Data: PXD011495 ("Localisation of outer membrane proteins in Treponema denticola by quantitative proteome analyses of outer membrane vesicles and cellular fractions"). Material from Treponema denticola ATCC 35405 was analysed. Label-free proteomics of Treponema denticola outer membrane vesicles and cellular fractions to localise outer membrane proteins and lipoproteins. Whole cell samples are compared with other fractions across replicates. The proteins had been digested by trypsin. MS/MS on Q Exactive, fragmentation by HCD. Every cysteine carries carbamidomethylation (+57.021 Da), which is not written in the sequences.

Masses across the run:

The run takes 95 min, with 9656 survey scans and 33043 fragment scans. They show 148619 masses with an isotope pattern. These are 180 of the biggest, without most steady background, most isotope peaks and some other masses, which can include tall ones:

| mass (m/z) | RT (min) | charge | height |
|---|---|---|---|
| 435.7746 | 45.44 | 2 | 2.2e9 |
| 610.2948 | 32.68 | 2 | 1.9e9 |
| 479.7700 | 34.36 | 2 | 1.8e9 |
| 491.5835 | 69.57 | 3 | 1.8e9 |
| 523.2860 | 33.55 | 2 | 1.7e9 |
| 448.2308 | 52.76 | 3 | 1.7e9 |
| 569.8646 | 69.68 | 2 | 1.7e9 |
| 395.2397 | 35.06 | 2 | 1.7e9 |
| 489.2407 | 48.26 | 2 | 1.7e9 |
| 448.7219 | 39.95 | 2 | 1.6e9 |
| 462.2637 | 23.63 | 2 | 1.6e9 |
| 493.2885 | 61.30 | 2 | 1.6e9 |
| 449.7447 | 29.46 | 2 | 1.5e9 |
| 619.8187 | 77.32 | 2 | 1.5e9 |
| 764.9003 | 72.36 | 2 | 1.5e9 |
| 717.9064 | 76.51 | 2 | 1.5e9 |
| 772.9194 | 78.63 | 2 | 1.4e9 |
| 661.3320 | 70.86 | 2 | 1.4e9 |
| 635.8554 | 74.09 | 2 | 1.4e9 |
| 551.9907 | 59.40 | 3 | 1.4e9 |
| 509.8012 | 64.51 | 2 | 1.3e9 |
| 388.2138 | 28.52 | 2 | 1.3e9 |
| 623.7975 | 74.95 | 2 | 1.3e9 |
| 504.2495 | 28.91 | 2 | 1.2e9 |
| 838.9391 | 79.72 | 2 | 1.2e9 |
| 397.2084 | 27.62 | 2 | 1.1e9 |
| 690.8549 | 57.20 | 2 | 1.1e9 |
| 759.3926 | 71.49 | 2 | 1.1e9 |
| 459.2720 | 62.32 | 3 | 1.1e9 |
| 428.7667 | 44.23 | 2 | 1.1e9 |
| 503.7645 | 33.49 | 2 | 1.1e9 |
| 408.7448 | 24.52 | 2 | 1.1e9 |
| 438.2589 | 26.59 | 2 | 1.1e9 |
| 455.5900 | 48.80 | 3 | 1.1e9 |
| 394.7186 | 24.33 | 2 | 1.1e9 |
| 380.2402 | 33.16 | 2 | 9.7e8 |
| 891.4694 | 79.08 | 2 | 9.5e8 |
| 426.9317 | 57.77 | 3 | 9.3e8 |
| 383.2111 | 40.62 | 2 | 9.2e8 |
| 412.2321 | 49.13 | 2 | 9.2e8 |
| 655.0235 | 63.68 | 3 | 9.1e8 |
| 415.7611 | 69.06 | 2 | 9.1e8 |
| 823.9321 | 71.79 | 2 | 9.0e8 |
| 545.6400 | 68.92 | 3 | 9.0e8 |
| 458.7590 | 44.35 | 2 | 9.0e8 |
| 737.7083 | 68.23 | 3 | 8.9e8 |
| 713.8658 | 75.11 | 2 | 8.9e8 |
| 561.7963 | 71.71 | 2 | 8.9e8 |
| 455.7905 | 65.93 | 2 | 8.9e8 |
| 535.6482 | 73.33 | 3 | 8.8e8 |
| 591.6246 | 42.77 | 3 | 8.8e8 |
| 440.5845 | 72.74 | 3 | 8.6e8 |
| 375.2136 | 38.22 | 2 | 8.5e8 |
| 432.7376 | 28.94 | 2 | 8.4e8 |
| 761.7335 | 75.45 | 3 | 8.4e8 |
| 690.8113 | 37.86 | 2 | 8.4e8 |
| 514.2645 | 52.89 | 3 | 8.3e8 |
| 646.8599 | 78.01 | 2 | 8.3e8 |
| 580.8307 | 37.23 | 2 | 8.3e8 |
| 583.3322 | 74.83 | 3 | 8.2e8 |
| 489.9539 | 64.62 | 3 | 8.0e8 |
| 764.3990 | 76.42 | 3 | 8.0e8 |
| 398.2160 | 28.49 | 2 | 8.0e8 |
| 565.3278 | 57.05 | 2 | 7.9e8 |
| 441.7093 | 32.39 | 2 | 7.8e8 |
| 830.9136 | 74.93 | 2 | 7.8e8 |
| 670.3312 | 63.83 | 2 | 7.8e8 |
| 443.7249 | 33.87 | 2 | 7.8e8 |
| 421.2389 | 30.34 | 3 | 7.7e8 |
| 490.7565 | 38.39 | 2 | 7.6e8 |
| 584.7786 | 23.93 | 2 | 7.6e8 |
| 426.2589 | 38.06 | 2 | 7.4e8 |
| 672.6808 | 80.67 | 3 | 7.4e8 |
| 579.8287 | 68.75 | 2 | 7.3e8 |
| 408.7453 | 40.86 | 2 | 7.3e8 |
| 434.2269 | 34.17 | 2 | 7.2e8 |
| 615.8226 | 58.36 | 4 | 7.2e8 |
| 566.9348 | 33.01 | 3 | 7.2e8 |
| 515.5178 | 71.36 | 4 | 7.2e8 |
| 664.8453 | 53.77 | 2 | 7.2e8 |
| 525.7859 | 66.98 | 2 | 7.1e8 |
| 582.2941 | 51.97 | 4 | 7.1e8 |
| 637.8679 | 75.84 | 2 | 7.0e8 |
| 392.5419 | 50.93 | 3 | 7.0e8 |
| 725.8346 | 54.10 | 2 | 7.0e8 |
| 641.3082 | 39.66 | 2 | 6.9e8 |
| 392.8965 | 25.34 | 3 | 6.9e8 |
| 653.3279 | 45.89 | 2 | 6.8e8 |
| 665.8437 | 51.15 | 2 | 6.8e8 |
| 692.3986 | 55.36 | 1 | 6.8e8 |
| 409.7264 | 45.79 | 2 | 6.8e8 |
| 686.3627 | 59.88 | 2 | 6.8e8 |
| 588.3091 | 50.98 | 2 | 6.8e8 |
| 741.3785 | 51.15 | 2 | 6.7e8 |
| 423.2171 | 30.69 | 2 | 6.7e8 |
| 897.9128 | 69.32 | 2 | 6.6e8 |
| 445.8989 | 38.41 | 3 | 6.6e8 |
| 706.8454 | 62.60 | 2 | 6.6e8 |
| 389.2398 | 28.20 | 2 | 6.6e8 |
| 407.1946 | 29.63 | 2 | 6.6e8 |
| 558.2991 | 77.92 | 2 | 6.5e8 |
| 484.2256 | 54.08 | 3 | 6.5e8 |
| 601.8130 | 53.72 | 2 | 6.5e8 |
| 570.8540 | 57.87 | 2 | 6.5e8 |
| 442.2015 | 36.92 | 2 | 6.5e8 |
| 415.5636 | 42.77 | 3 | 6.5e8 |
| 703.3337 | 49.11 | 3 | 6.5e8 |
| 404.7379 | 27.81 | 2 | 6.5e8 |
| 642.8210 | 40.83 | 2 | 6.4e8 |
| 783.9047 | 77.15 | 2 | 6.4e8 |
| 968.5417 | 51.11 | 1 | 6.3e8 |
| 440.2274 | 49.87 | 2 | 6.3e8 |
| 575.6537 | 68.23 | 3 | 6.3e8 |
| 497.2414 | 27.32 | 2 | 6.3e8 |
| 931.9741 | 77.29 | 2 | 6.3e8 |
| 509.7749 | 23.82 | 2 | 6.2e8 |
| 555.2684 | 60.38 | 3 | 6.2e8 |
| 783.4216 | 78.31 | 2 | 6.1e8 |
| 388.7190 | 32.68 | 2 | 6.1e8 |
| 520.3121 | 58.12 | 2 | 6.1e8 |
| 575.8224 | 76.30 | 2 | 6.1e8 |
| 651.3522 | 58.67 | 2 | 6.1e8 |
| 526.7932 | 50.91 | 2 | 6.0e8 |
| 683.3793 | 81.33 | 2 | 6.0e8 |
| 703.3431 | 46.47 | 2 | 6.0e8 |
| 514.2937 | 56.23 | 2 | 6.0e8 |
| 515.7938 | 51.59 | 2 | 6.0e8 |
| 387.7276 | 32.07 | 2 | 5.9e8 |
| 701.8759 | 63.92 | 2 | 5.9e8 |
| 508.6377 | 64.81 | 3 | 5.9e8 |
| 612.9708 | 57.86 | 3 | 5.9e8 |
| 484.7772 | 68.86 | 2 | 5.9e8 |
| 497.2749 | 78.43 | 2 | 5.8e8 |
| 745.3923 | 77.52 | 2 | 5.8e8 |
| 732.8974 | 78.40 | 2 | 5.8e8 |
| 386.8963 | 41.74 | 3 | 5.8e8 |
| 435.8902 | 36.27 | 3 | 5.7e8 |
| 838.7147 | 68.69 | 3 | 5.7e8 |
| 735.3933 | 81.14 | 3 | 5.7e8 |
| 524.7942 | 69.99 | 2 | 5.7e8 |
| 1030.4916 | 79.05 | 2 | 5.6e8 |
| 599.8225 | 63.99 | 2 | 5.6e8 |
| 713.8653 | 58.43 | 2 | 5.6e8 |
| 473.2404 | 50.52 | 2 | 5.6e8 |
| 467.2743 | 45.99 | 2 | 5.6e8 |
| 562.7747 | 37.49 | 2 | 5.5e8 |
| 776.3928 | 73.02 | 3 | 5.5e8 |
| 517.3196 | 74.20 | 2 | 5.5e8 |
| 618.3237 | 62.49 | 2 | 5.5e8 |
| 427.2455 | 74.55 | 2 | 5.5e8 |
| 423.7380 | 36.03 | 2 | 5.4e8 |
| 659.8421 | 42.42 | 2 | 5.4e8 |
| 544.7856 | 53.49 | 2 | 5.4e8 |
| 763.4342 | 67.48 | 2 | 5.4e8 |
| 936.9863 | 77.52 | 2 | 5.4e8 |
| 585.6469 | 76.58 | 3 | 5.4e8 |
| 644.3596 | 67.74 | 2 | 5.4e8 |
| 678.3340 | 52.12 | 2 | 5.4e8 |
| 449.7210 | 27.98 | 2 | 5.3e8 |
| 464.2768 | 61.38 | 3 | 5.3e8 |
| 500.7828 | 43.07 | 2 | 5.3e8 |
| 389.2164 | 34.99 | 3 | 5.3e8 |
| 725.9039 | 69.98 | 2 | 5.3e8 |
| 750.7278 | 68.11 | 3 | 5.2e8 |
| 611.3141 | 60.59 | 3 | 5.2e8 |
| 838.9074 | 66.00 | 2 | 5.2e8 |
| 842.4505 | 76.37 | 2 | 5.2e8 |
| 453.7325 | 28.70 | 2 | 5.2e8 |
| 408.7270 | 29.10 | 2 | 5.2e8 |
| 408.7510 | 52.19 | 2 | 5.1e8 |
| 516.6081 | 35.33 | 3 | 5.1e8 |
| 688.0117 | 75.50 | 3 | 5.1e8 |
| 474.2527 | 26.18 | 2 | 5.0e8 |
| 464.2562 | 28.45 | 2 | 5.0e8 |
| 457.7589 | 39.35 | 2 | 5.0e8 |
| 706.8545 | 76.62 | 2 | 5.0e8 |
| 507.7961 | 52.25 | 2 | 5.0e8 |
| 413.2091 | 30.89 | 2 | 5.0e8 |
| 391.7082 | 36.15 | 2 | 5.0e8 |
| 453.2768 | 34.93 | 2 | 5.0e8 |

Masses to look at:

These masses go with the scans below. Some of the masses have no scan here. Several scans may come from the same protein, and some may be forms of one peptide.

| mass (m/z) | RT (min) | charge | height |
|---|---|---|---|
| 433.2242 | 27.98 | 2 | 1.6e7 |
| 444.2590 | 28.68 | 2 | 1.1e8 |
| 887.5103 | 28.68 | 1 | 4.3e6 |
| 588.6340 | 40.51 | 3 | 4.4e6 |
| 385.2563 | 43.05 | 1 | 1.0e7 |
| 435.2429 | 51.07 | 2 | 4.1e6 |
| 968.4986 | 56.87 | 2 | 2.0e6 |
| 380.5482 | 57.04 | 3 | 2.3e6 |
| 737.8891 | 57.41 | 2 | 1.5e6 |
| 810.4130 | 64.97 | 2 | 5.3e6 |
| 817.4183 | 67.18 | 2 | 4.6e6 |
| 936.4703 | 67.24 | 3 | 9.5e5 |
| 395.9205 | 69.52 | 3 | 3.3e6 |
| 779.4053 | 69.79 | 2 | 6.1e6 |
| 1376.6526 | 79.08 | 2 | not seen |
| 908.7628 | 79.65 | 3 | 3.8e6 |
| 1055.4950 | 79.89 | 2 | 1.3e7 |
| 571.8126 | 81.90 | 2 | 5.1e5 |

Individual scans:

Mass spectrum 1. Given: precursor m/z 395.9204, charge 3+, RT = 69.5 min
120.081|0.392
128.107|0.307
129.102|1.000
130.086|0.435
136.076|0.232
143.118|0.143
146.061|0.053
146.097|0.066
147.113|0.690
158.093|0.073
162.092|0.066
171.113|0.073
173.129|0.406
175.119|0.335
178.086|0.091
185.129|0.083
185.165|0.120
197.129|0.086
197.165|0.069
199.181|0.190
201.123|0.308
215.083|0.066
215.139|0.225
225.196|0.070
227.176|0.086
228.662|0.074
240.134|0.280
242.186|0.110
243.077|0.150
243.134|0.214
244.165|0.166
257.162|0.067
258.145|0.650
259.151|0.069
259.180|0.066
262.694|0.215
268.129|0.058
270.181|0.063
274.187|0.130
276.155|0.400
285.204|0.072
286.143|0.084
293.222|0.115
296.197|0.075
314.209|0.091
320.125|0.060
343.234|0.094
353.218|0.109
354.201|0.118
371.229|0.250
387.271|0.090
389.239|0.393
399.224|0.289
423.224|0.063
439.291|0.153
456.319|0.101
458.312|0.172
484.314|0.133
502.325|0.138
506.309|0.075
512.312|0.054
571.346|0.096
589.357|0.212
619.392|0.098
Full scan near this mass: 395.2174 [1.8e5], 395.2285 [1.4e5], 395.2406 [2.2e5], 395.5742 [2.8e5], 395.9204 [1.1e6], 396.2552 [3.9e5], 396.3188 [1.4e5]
Peaks accounted for: 129.102 = y1-18; 147.113 = y1; 258.145 = y2-18; 130.086 = y1-17; 276.155 = y2; 389.239 = y3; 371.229 = b3; 589.357 = y5; 502.325 = y4; 484.314 = b4; 354.201 = b3-17; 242.186 = b2; 353.218 = b3-18; 456.319 = a4; 571.346 = y5-18; 343.234 = a3; 314.209 = int LLS; 296.197 = int LLS-18
Matches:
#1 IKELLSLIEK (prob. 99%)
Source protein: HAMP domain/GGDEF domain/EAL domain protein (TDE_0128, Q73RG0)

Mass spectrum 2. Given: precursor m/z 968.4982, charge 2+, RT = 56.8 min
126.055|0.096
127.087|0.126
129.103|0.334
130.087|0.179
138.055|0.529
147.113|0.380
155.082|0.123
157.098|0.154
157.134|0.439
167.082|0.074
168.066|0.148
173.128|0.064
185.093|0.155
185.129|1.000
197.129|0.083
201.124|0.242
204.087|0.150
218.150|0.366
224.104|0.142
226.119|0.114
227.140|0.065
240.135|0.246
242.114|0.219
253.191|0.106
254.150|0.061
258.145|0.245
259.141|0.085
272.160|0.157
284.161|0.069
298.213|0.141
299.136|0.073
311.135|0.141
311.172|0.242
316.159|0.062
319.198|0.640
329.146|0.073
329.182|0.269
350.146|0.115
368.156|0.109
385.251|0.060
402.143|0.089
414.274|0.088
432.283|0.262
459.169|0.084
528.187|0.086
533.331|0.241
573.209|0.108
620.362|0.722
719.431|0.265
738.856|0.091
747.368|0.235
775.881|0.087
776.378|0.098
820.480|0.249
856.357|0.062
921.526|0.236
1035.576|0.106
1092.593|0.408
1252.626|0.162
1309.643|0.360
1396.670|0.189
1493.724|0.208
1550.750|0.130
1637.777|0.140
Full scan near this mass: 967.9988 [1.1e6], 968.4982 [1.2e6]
Peaks accounted for: 185.129 = b2; 620.362 = y6; 319.198 = y3; 157.134 = a2; 1092.593 = y11; 147.113 = y1; 218.150 = y2; 1309.643 = y13; 129.103 = y1-18; 329.182 = int AISG; 719.431 = y7; 432.283 = y4; 820.480 = y8; 240.135 = int ISG-18; 258.145 = int ISG; 201.124 = y2-17; 533.331 = y5; 921.526 = y9; 747.368 = y15^2+; 242.114 = int SGP; 1493.724 = y15; 1396.670 = y14; 130.087 = y1-17; 1252.626 = y12; 272.160 = int AIS; 185.093 = int PS; 157.098 = int PS-28; 224.104 = int SGP-18; 298.213 = b3; 1637.777 = y17; 1550.750 = y16; 127.087 = int GP-28; 155.082 = int GP; 573.209 = int PSGCGN; 1035.576 = y10; 776.378 = y16^2+ iso1; 738.856 = y15-17^2+; 402.143 = int PSGC; 414.274 = y4-18; 775.881 = y16^2+; 459.169 = int PSGCG; 167.082 = int PS-18; 299.136 = int GPSG; 329.146 = int SGPS; 254.150 = int AIS-18
Matches:
#1 IAISGPSGCGNTTVSTLTAK at M+1 (prob. 99%)
Source protein: Cytidylate kinase (cmk, Q73NR5)

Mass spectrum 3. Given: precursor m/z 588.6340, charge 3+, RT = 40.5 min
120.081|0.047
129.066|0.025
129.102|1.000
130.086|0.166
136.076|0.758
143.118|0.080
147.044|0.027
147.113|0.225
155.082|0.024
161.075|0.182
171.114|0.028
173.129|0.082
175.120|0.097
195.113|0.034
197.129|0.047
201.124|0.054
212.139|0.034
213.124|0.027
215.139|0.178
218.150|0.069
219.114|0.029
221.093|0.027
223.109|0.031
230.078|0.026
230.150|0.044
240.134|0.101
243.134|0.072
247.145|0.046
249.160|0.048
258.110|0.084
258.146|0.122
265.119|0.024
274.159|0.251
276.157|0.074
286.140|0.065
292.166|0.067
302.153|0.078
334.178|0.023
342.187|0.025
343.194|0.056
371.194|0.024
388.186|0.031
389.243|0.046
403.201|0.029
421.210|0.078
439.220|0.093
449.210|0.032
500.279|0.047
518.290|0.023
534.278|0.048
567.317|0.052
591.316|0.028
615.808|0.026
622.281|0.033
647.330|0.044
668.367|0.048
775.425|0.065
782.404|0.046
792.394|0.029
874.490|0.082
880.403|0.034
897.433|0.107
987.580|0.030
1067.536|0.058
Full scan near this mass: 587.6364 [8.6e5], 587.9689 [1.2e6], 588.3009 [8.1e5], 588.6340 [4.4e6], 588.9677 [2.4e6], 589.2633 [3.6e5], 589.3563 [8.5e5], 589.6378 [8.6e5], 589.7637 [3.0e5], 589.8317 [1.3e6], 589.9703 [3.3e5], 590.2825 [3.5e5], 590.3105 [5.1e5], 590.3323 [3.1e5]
Peaks accounted for: 129.102 = y1-18; 136.076 = imm(Y); 274.159 = b2-18; 147.113 = y1; 215.139 = int EL-28; 130.086 = y1-17; 258.146 = y2-18; 897.433 = y7; 439.220 = y3; 143.118 = int GI-28; 421.210 = b3; 276.157 = y2; 243.134 = int EL; 292.166 = b2; 286.140 = int GID; 1067.536 = y9; 567.317 = y4; 534.278 = y9^2+; 668.367 = y5; 782.404 = y6; 230.150 = int TK; 880.403 = y7-17; 212.139 = int TK-18; 792.394 = y13-17^2+; 403.201 = b3-18; 171.114 = int GI; 221.093 = int YG; 230.078 = int DN; 615.808 = y10^2+; 334.178 = int LYG
Matches:
#1 YKELYGIDNTKYEK (prob. 99%)
Source protein: Cytidylate kinase (cmk, Q73NR5)

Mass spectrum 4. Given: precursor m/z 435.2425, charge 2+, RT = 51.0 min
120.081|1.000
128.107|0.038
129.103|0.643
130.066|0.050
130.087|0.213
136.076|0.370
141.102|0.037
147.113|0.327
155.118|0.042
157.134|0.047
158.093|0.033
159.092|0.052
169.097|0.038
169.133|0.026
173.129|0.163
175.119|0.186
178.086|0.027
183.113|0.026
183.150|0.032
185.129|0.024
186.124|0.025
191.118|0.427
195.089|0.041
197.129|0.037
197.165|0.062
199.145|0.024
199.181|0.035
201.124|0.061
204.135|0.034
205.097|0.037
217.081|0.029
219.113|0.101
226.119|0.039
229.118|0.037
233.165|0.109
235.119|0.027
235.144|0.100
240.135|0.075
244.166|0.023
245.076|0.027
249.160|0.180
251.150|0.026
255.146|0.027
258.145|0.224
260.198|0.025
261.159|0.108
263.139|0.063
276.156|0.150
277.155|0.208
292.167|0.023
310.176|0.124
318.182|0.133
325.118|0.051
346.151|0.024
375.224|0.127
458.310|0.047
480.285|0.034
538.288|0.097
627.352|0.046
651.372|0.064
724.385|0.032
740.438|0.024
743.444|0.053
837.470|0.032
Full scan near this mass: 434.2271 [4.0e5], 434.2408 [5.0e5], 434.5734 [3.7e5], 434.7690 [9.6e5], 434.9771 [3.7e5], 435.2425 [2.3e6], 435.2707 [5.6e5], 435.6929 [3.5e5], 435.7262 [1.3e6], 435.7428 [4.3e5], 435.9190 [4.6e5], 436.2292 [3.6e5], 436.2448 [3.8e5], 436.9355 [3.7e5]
Peaks accounted for: 120.081 = imm(F); 129.103 = y1-18; 191.118 = a2; 136.076 = imm(Y); 147.113 = y1; 258.145 = y2-18; 130.087 = y1-17; 277.155 = int LY; 249.160 = int LY-28; 276.156 = y2; 375.224 = y3; 233.165 = int FL-28; 261.159 = int FL; 219.113 = b2; 235.144 = int YV-28; 538.288 = y4; 651.372 = y5; 263.139 = int YV; 201.124 = int VE-28; 229.118 = int VE
Matches:
#1 AFLYVEK (prob. 98%)
Source protein: GTPase Era (era, Q73LG9)

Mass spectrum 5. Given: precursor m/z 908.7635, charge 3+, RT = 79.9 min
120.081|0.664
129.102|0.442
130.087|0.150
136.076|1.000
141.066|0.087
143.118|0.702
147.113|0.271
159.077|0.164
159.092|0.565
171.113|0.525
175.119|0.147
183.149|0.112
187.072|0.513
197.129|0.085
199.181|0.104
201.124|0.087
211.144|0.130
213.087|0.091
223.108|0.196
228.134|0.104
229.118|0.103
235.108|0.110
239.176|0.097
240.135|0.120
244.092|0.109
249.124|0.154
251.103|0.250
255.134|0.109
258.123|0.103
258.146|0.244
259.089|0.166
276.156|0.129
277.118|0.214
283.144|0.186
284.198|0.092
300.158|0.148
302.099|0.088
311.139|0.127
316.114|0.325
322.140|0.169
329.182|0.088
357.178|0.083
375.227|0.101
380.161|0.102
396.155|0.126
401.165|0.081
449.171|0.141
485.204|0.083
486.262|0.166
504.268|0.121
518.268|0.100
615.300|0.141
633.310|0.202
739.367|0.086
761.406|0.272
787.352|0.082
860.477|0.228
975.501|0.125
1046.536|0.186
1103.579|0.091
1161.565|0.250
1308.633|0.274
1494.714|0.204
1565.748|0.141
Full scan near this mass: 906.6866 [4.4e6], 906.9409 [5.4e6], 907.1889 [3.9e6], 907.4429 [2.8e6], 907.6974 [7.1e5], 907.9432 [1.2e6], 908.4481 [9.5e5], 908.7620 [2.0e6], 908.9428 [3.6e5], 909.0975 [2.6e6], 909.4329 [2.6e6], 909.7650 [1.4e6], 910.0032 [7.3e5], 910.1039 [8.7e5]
Peaks accounted for: 136.076 = imm(Y); 143.118 = a2; 120.081 = imm(F); 159.092 = imm(W); 171.113 = b2; 187.072 = int GE; 129.102 = y1-18; 316.114 = int GEE; 1308.633 = y11; 761.406 = y6; 147.113 = y1; 251.103 = int YS; 1161.565 = y10; 258.146 = y2-18; 860.477 = y7; 277.118 = int EF; 1494.714 = y12; 633.310 = y5; 223.108 = int YS-28; 283.144 = int FY-28; 1046.536 = y9; 322.140 = int SYA; 486.262 = y4-18; 159.077 = int GE-28; 249.124 = int EF-28; 130.087 = y1-17; 300.158 = int IGE; 615.300 = y5-18; 1565.748 = y13; 276.156 = y2; 311.139 = int FY; 975.501 = y8; 504.268 = y4; 235.108 = int YA; 258.123 = int AW; 229.118 = int EV; 375.227 = y3; 284.198 = b3; 302.099 = int DAD; 201.124 = int EV-28; 485.204 = int YSYA; 401.165 = int DADV
Matches:
#1 GLIGEEFYSYAWFDADVKEEVEK (prob. 99%)
Source protein: Oligopeptide/dipeptide ABC transporter, periplasmic peptide-binding protein, putative (TDE_0985, Q73P15)

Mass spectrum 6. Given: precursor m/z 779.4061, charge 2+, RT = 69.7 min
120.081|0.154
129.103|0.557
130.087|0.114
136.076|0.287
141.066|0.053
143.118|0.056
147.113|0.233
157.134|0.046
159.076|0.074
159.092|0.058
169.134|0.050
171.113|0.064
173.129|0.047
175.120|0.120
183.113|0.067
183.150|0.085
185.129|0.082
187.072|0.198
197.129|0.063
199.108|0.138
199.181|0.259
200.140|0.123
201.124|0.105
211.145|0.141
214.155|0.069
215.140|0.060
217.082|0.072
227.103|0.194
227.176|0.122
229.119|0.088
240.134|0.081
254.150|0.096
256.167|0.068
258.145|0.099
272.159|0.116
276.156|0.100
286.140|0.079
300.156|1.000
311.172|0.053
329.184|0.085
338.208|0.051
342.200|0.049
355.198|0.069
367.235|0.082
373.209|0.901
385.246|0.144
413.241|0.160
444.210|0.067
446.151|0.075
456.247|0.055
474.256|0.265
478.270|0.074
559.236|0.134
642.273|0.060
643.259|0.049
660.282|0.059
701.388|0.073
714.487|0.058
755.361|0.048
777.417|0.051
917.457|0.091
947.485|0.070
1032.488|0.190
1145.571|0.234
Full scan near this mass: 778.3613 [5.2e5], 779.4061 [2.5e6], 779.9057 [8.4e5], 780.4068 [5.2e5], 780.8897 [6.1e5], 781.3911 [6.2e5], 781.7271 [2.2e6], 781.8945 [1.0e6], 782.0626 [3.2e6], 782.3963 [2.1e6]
Peaks accounted for: 300.156 = b3; 373.209 = y3; 129.103 = y1-18; 474.256 = y4; 199.181 = int LI-28; 1145.571 = y10; 147.113 = y1; 187.072 = b2; 227.103 = int PE; 1032.488 = y9; 413.241 = b4; 385.246 = a4; 199.108 = int TP; 227.176 = int LI; 272.159 = a3; 130.087 = y1-17; 201.124 = int DL-28; 276.156 = y2; 258.145 = y2-18; 917.457 = y8; 229.119 = int DL; 329.184 = int NLT; 446.151 = int DTDN; 159.076 = a2; 701.388 = y6; 217.082 = int DT; 355.198 = y3-18; 444.210 = int TDNL; 171.113 = int TP-28; 197.129 = int LT-18; 215.140 = int LT; 456.247 = y4-18; 311.172 = int NLT-18
Matches:
#1 ADLIIDTDNLTPEK (prob. 99%)
Source protein: Cytidylate kinase (cmk, Q73NR5)

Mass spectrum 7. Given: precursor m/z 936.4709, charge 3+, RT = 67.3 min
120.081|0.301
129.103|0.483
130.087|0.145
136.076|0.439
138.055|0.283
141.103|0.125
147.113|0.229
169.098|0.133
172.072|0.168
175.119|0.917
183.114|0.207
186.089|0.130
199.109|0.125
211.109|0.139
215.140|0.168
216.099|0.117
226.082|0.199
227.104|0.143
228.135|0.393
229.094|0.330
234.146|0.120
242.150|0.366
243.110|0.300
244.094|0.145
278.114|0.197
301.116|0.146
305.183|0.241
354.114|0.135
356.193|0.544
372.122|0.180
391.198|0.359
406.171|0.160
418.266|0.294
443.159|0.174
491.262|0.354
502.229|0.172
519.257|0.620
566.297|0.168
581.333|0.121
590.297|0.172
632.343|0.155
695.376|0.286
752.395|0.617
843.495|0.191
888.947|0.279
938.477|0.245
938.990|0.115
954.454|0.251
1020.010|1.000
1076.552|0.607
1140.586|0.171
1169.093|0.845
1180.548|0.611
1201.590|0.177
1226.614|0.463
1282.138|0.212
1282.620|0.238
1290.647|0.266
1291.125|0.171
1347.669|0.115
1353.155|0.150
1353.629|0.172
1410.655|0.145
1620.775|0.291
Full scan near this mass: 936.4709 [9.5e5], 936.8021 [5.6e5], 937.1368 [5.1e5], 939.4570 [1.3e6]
Peaks accounted for: 1020.010 = y17^2+; 175.119 = y1; 1169.093 = y20^2+; 752.395 = y6; 1180.548 = y10; 1076.552 = y18^2+; 356.193 = b3; 1226.614 = y21^2+; 136.076 = imm(Y); 228.135 = b2; 242.150 = int QI; 243.110 = int NQ; 1620.775 = y14; 888.947 = y15^2+; 1290.647 = y22^2+; 954.454 = y8; 938.477 = y16^2+; 1140.586 = y19^2+; 215.140 = int IT; 566.297 = y4; 301.116 = int QDG; 1410.655 = y12; 244.094 = int QD; 227.104 = int EP; 211.109 = b2-17; 186.089 = int GQ; 199.109 = int EP-28; 216.099 = int QD-28; 1347.669 = y23^2+
Matches:
#1 INQDGQIYVRPITEPESDSVYLDR (prob. 99%)
Source protein: Flagellar basal-body rod protein FlgG (flgG-1, Q73NZ4)

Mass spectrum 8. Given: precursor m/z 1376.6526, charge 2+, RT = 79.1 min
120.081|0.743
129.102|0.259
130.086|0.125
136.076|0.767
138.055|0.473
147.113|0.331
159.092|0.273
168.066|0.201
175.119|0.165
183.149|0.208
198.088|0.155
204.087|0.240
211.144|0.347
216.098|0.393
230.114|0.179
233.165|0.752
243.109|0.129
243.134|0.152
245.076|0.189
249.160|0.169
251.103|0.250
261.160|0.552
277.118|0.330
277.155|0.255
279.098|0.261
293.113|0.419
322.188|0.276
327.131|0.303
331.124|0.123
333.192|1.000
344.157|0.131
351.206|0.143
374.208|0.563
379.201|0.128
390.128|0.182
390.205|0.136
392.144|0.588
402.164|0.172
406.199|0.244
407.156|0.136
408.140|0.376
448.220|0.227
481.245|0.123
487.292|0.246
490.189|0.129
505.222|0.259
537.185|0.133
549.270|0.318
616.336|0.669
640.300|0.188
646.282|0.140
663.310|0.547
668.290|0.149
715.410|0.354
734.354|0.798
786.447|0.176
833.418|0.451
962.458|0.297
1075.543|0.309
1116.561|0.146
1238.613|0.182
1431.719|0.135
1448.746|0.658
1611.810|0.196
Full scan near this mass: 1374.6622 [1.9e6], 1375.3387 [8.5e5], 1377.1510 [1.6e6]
Peaks accounted for: no ion series assigned
Matches: unassigned

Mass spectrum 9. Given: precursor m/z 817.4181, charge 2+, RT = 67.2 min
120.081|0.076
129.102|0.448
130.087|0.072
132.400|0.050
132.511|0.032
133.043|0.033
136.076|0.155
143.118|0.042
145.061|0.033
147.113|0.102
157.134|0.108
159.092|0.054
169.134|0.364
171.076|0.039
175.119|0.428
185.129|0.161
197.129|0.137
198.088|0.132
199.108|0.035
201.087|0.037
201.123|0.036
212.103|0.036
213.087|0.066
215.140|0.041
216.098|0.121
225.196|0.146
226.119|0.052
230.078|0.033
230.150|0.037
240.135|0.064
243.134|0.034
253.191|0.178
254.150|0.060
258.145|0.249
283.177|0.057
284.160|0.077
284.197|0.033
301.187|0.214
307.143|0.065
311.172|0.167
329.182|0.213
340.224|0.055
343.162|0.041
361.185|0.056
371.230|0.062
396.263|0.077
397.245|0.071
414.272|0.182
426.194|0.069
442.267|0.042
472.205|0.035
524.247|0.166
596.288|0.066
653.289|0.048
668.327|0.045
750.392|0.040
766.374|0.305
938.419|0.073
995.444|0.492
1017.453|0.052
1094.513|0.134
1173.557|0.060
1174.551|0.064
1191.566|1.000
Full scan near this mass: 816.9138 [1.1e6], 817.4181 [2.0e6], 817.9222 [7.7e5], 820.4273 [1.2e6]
Peaks accounted for: no ion series assigned
Matches: none found

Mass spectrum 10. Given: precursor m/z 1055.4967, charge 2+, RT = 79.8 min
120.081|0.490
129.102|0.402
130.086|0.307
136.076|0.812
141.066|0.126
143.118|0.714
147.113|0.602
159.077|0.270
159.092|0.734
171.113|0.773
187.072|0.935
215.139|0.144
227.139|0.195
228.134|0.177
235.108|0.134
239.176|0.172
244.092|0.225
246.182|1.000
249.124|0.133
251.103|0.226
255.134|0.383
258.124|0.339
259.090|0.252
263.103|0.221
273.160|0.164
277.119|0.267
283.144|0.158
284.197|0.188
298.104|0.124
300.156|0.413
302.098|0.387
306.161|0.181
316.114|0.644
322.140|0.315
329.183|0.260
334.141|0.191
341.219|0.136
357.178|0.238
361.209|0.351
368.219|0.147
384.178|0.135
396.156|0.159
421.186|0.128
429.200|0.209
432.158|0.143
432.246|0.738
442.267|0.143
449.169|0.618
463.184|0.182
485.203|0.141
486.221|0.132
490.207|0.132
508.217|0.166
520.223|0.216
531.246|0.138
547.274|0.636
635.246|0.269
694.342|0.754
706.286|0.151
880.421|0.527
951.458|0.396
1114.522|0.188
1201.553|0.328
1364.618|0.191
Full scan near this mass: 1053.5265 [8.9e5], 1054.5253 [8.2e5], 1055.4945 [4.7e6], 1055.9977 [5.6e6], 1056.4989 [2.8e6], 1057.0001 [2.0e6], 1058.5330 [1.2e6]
Against scan 5, this peptide measures about 614.29 Da lighter. Shared peaks include that scan's b2, b3 and y1. Moved by the same mass: that scan's y7 to 246.182 (y2 here), y8 to 361.209 (y3 here), y9 to 432.246 (y4 here), y10 to 547.274 (y5 here), y11 to 694.342 (y6 here).
Peaks accounted for: 246.182 = y2; 187.072 = int GE; 136.076 = imm(Y); 171.113 = b2; 694.342 = y6; 432.246 = y4; 159.092 = imm(W); 143.118 = a2; 316.114 = int GEE; 547.274 = y5; 449.169 = int FDAD; 147.113 = y1; 880.421 = y7; 120.081 = imm(F); 300.156 = int IGE; 129.102 = y1-18; 951.458 = y8; 302.098 = int DAD; 361.209 = y3; 258.124 = int AW; 1201.553 = y10; 322.140 = int SYA; 130.086 = y1-17; 159.077 = int GE-28; 277.119 = int EF; 251.103 = int YS; 263.103 = int FD; 520.223 = int AWFD; 429.200 = int IGEE; 334.141 = int FDA; 1364.618 = y11; 284.197 = b3; 1114.522 = y9; 463.184 = int GEEF; 508.217 = int SYAW; 485.203 = int YSYA; 341.219 = b4; 235.108 = int YA; 249.124 = int EF-28; 421.186 = int YAW; 298.104 = int GEE-18
Matches:
#1 GLIGEEFYSYAWFDADVK (prob. 99%)
Source protein: Oligopeptide/dipeptide ABC transporter, periplasmic peptide-binding protein, putative (TDE_0985, Q73P15)

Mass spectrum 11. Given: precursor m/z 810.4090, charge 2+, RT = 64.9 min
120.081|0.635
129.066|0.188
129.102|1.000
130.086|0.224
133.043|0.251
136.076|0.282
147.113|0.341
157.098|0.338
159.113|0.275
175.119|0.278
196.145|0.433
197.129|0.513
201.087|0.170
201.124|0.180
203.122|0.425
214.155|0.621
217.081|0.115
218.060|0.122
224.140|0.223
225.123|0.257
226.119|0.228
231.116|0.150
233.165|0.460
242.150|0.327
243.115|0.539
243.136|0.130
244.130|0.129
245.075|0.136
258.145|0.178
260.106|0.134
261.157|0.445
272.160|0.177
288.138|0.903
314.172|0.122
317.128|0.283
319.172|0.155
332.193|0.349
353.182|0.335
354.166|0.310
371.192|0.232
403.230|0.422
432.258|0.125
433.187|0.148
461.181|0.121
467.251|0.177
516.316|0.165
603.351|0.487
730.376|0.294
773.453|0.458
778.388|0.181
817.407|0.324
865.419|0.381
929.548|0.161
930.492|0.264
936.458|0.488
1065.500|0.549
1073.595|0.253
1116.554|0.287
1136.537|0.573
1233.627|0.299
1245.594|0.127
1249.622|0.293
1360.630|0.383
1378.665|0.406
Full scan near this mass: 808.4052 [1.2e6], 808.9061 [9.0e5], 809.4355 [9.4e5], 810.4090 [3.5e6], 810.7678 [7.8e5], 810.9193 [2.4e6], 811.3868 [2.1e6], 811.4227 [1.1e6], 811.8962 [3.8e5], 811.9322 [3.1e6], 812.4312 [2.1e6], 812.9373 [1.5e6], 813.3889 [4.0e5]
Peaks accounted for: 214.155 = a2; 1136.537 = y11; 1065.500 = y10; 936.458 = y9; 1378.665 = y13; 865.419 = y8; 353.182 = b3-18; 242.150 = b2; 354.166 = b3-17; 1249.622 = y12; 175.119 = y1; 225.123 = b2-17; 133.043 = imm(C(cam)); 371.192 = b3; 224.140 = b2-18; 778.388 = y7; 258.145 = int LGS; 467.251 = b4-17; 319.172 = y3; 432.258 = y4; 314.172 = int ELA
Matches:
#1 QIELAEASSCVLGSR (prob. 99%)
Source protein: Cytidylate kinase (cmk, Q73NR5)
Apparently also in the isolation window: FIDEGELSPEEISR, 2+, precursor 810.89. Ions: 730.376 = y6; 817.407 = y7; 930.492 = y8; 1116.554 = y10; 1245.594 = y11; 1360.630 = y12

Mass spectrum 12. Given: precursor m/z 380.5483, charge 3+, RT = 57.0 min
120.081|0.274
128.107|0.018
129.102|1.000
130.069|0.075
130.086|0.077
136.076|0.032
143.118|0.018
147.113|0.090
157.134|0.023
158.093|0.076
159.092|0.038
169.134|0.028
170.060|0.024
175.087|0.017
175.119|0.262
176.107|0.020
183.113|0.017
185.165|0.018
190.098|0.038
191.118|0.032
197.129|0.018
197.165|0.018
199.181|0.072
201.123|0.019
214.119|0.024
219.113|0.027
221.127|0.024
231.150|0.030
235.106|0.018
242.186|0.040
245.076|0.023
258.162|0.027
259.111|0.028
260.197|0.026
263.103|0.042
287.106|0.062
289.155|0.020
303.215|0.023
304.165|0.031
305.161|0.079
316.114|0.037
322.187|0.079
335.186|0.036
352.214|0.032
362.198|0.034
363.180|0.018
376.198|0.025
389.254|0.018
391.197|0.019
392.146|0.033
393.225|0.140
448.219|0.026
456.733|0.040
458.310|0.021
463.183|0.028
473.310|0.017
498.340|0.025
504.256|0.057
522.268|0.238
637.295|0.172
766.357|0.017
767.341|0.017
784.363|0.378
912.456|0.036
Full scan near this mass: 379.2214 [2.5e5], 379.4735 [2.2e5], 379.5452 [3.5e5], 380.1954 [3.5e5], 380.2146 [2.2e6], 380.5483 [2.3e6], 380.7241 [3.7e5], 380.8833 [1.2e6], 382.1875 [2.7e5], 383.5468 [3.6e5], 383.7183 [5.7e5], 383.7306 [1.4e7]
Peaks accounted for: 784.363 = y6; 120.081 = imm(F); 175.119 = y1; 522.268 = y4; 637.295 = y5; 393.225 = y3; 322.187 = y2; 305.161 = y2-17; 158.093 = y1-17; 199.181 = a2; 504.256 = y4-18; 263.103 = int FD; 242.186 = int IK; 456.733 = y7^2+; 316.114 = int DEA; 912.456 = y7; 392.146 = int FDE; 191.118 = int AF-28; 169.134 = b3-18^2+; 463.183 = int FDEA; 219.113 = int AF; 448.219 = y7-17^2+; 376.198 = y3-17; 245.076 = int DE; 391.197 = int KFD; 389.254 = int IKF; 235.106 = int FD-28; 766.357 = y6-18; 767.341 = y6-17
Matches:
#1 IIKFDEAFR at M+1 (prob. 99%)
Source protein: Permease, putative (TDE_2283, Q73KD5)

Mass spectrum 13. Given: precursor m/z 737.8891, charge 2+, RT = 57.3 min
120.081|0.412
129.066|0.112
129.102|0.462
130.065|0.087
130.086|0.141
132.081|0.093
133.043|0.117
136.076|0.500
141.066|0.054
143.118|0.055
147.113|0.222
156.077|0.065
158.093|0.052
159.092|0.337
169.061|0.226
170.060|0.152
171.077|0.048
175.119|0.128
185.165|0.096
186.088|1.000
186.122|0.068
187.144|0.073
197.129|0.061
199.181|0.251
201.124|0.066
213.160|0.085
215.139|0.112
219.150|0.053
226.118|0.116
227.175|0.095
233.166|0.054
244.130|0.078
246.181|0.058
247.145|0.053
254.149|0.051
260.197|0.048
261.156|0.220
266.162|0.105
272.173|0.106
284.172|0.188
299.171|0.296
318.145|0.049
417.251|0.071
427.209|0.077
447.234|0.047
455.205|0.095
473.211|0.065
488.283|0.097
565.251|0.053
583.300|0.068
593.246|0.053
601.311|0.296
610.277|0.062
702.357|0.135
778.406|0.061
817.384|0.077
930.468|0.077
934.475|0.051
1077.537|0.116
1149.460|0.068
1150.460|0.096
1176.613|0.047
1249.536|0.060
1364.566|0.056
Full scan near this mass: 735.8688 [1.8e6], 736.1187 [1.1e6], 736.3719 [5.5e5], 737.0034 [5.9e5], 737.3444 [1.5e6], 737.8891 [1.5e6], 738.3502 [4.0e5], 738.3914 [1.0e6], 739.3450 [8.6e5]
Peaks accounted for: 186.088 = b2; 136.076 = imm(Y); 129.102 = y1-18; 120.081 = imm(F); 299.171 = b3; 601.311 = y5; 169.061 = b2-17; 147.113 = y1; 284.172 = y2; 130.086 = y1-17; 702.357 = y6; 1077.537 = y9; 266.162 = y2-18; 185.165 = int IV-28; 455.205 = int PGYH; 213.160 = int IV; 817.384 = y7; 930.468 = y8; 219.150 = int VF-28; 247.145 = int VF; 158.093 = a2; 318.145 = int PGY; 447.234 = y3; 1176.613 = y10
Matches:
#1 GQIVFIDTPGYHK (prob. 99%)
Source protein: GTPase Era (era, Q73LG9)

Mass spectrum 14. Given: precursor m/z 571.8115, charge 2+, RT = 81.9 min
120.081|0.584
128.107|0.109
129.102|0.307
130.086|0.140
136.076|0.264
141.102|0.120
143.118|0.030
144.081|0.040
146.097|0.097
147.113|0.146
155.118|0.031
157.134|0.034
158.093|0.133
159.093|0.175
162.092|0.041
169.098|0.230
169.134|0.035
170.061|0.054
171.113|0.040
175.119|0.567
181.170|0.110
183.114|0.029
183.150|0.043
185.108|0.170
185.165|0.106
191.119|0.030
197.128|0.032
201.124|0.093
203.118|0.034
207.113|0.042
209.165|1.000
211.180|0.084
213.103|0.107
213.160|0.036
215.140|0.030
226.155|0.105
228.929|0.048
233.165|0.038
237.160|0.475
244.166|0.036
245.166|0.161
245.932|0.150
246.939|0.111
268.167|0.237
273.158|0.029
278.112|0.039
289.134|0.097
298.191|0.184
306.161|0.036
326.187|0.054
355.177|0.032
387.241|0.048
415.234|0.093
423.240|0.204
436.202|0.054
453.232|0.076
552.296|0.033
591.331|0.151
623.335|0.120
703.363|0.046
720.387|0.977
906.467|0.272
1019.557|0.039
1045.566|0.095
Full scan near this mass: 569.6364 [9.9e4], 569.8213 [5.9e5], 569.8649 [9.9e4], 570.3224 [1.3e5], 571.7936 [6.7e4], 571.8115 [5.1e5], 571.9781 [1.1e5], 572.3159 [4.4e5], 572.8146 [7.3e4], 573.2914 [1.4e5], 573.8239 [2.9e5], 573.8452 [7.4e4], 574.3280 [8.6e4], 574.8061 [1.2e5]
Peaks accounted for: no ion series assigned
Matches: unidentified

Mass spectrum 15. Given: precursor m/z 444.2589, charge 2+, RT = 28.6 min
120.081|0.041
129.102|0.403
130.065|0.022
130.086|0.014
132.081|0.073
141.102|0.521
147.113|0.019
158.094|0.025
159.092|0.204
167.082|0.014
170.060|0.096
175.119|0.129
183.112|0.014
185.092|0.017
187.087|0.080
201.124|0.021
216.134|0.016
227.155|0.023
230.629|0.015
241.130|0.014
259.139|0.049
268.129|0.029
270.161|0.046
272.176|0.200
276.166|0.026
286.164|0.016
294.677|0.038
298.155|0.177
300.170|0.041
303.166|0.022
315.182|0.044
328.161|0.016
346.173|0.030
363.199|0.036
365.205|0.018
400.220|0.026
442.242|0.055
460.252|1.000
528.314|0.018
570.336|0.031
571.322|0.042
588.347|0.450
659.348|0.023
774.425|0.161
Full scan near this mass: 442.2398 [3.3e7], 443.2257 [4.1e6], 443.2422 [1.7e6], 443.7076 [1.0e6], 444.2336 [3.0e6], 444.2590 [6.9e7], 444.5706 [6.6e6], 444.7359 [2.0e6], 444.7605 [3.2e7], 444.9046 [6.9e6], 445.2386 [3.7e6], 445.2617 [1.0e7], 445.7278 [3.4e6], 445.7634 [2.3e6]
Peaks accounted for: 460.252 = y4; 588.347 = y5; 159.092 = imm(W); 272.176 = a2; 774.425 = y6; 175.119 = y1; 442.242 = y4-18; 259.139 = y2-17; 315.182 = int WK; 571.322 = y5-17; 300.170 = b2; 294.677 = y5^2+; 363.199 = y3; 570.336 = y5-18; 346.173 = y3-17; 276.166 = y2; 158.094 = y1-17; 185.092 = int PS; 286.164 = y5-17^2+; 230.629 = y4^2+; 167.082 = int PS-18
Matches:
#1 IWKPSTR (prob. 99%)
Source protein: Oligopeptide/dipeptide ABC transporter, periplasmic peptide-binding protein, putative (TDE_0985, Q73P15)

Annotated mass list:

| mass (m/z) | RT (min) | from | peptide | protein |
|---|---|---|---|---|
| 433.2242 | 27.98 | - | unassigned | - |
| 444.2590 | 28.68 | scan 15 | IWKPSTR | Oligopeptide/dipeptide ABC transporter, periplasmic peptide-binding protein, putative (Q73P15) |
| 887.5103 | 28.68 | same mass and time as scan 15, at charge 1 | IWKPSTR | Oligopeptide/dipeptide ABC transporter, periplasmic peptide-binding protein, putative (Q73P15) |
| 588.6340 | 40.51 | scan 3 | YKELYGIDNTKYEK | cmk |
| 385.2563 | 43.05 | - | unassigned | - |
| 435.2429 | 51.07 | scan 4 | AFLYVEK | era |
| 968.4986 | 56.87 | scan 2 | IAISGPSGCGNTTVSTLTAK at M+1 | cmk |
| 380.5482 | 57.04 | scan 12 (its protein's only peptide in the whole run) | IIKFDEAFR at M+1 | Permease, putative (Q73KD5) (rests on one peptide) |
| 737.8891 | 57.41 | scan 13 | GQIVFIDTPGYHK | era |
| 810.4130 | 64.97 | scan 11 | QIELAEASSCVLGSR | cmk |
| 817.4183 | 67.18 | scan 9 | unassigned | - |
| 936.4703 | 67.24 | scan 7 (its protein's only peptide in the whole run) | INQDGQIYVRPITEPESDSVYLDR | flgG-1 (rests on one peptide) |
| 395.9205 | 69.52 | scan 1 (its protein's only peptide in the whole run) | IKELLSLIEK | HAMP domain/GGDEF domain/EAL domain protein (Q73RG0) (rests on one peptide) |
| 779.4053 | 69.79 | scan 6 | ADLIIDTDNLTPEK | cmk |
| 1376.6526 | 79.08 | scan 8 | unassigned | - |
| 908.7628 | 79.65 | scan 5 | GLIGEEFYSYAWFDADVKEEVEK | Oligopeptide/dipeptide ABC transporter, periplasmic peptide-binding protein, putative (Q73P15) |
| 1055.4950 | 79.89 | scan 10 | GLIGEEFYSYAWFDADVK | Oligopeptide/dipeptide ABC transporter, periplasmic peptide-binding protein, putative (Q73P15) |
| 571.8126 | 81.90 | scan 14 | unassigned | - |

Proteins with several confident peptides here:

- Scans 2, 3, 6 and 11: 4 peptides of Cytidylate kinase (cmk, Q73NR5). These scans cover residues 16-35, 78-92 and 144-171 of its 187 residues.
- Scans 4 and 13: 2 peptides of GTPase Era (era, Q73LG9). These scans cover residues 51-63 and 230-236 of its 294 residues.
- Scans 5, 10 and 15: 3 peptides of Oligopeptide/dipeptide ABC transporter, periplasmic peptide-binding protein, putative (TDE_0985, Q73P15). These scans cover residues 602-624 and 636-642 of its 645 residues.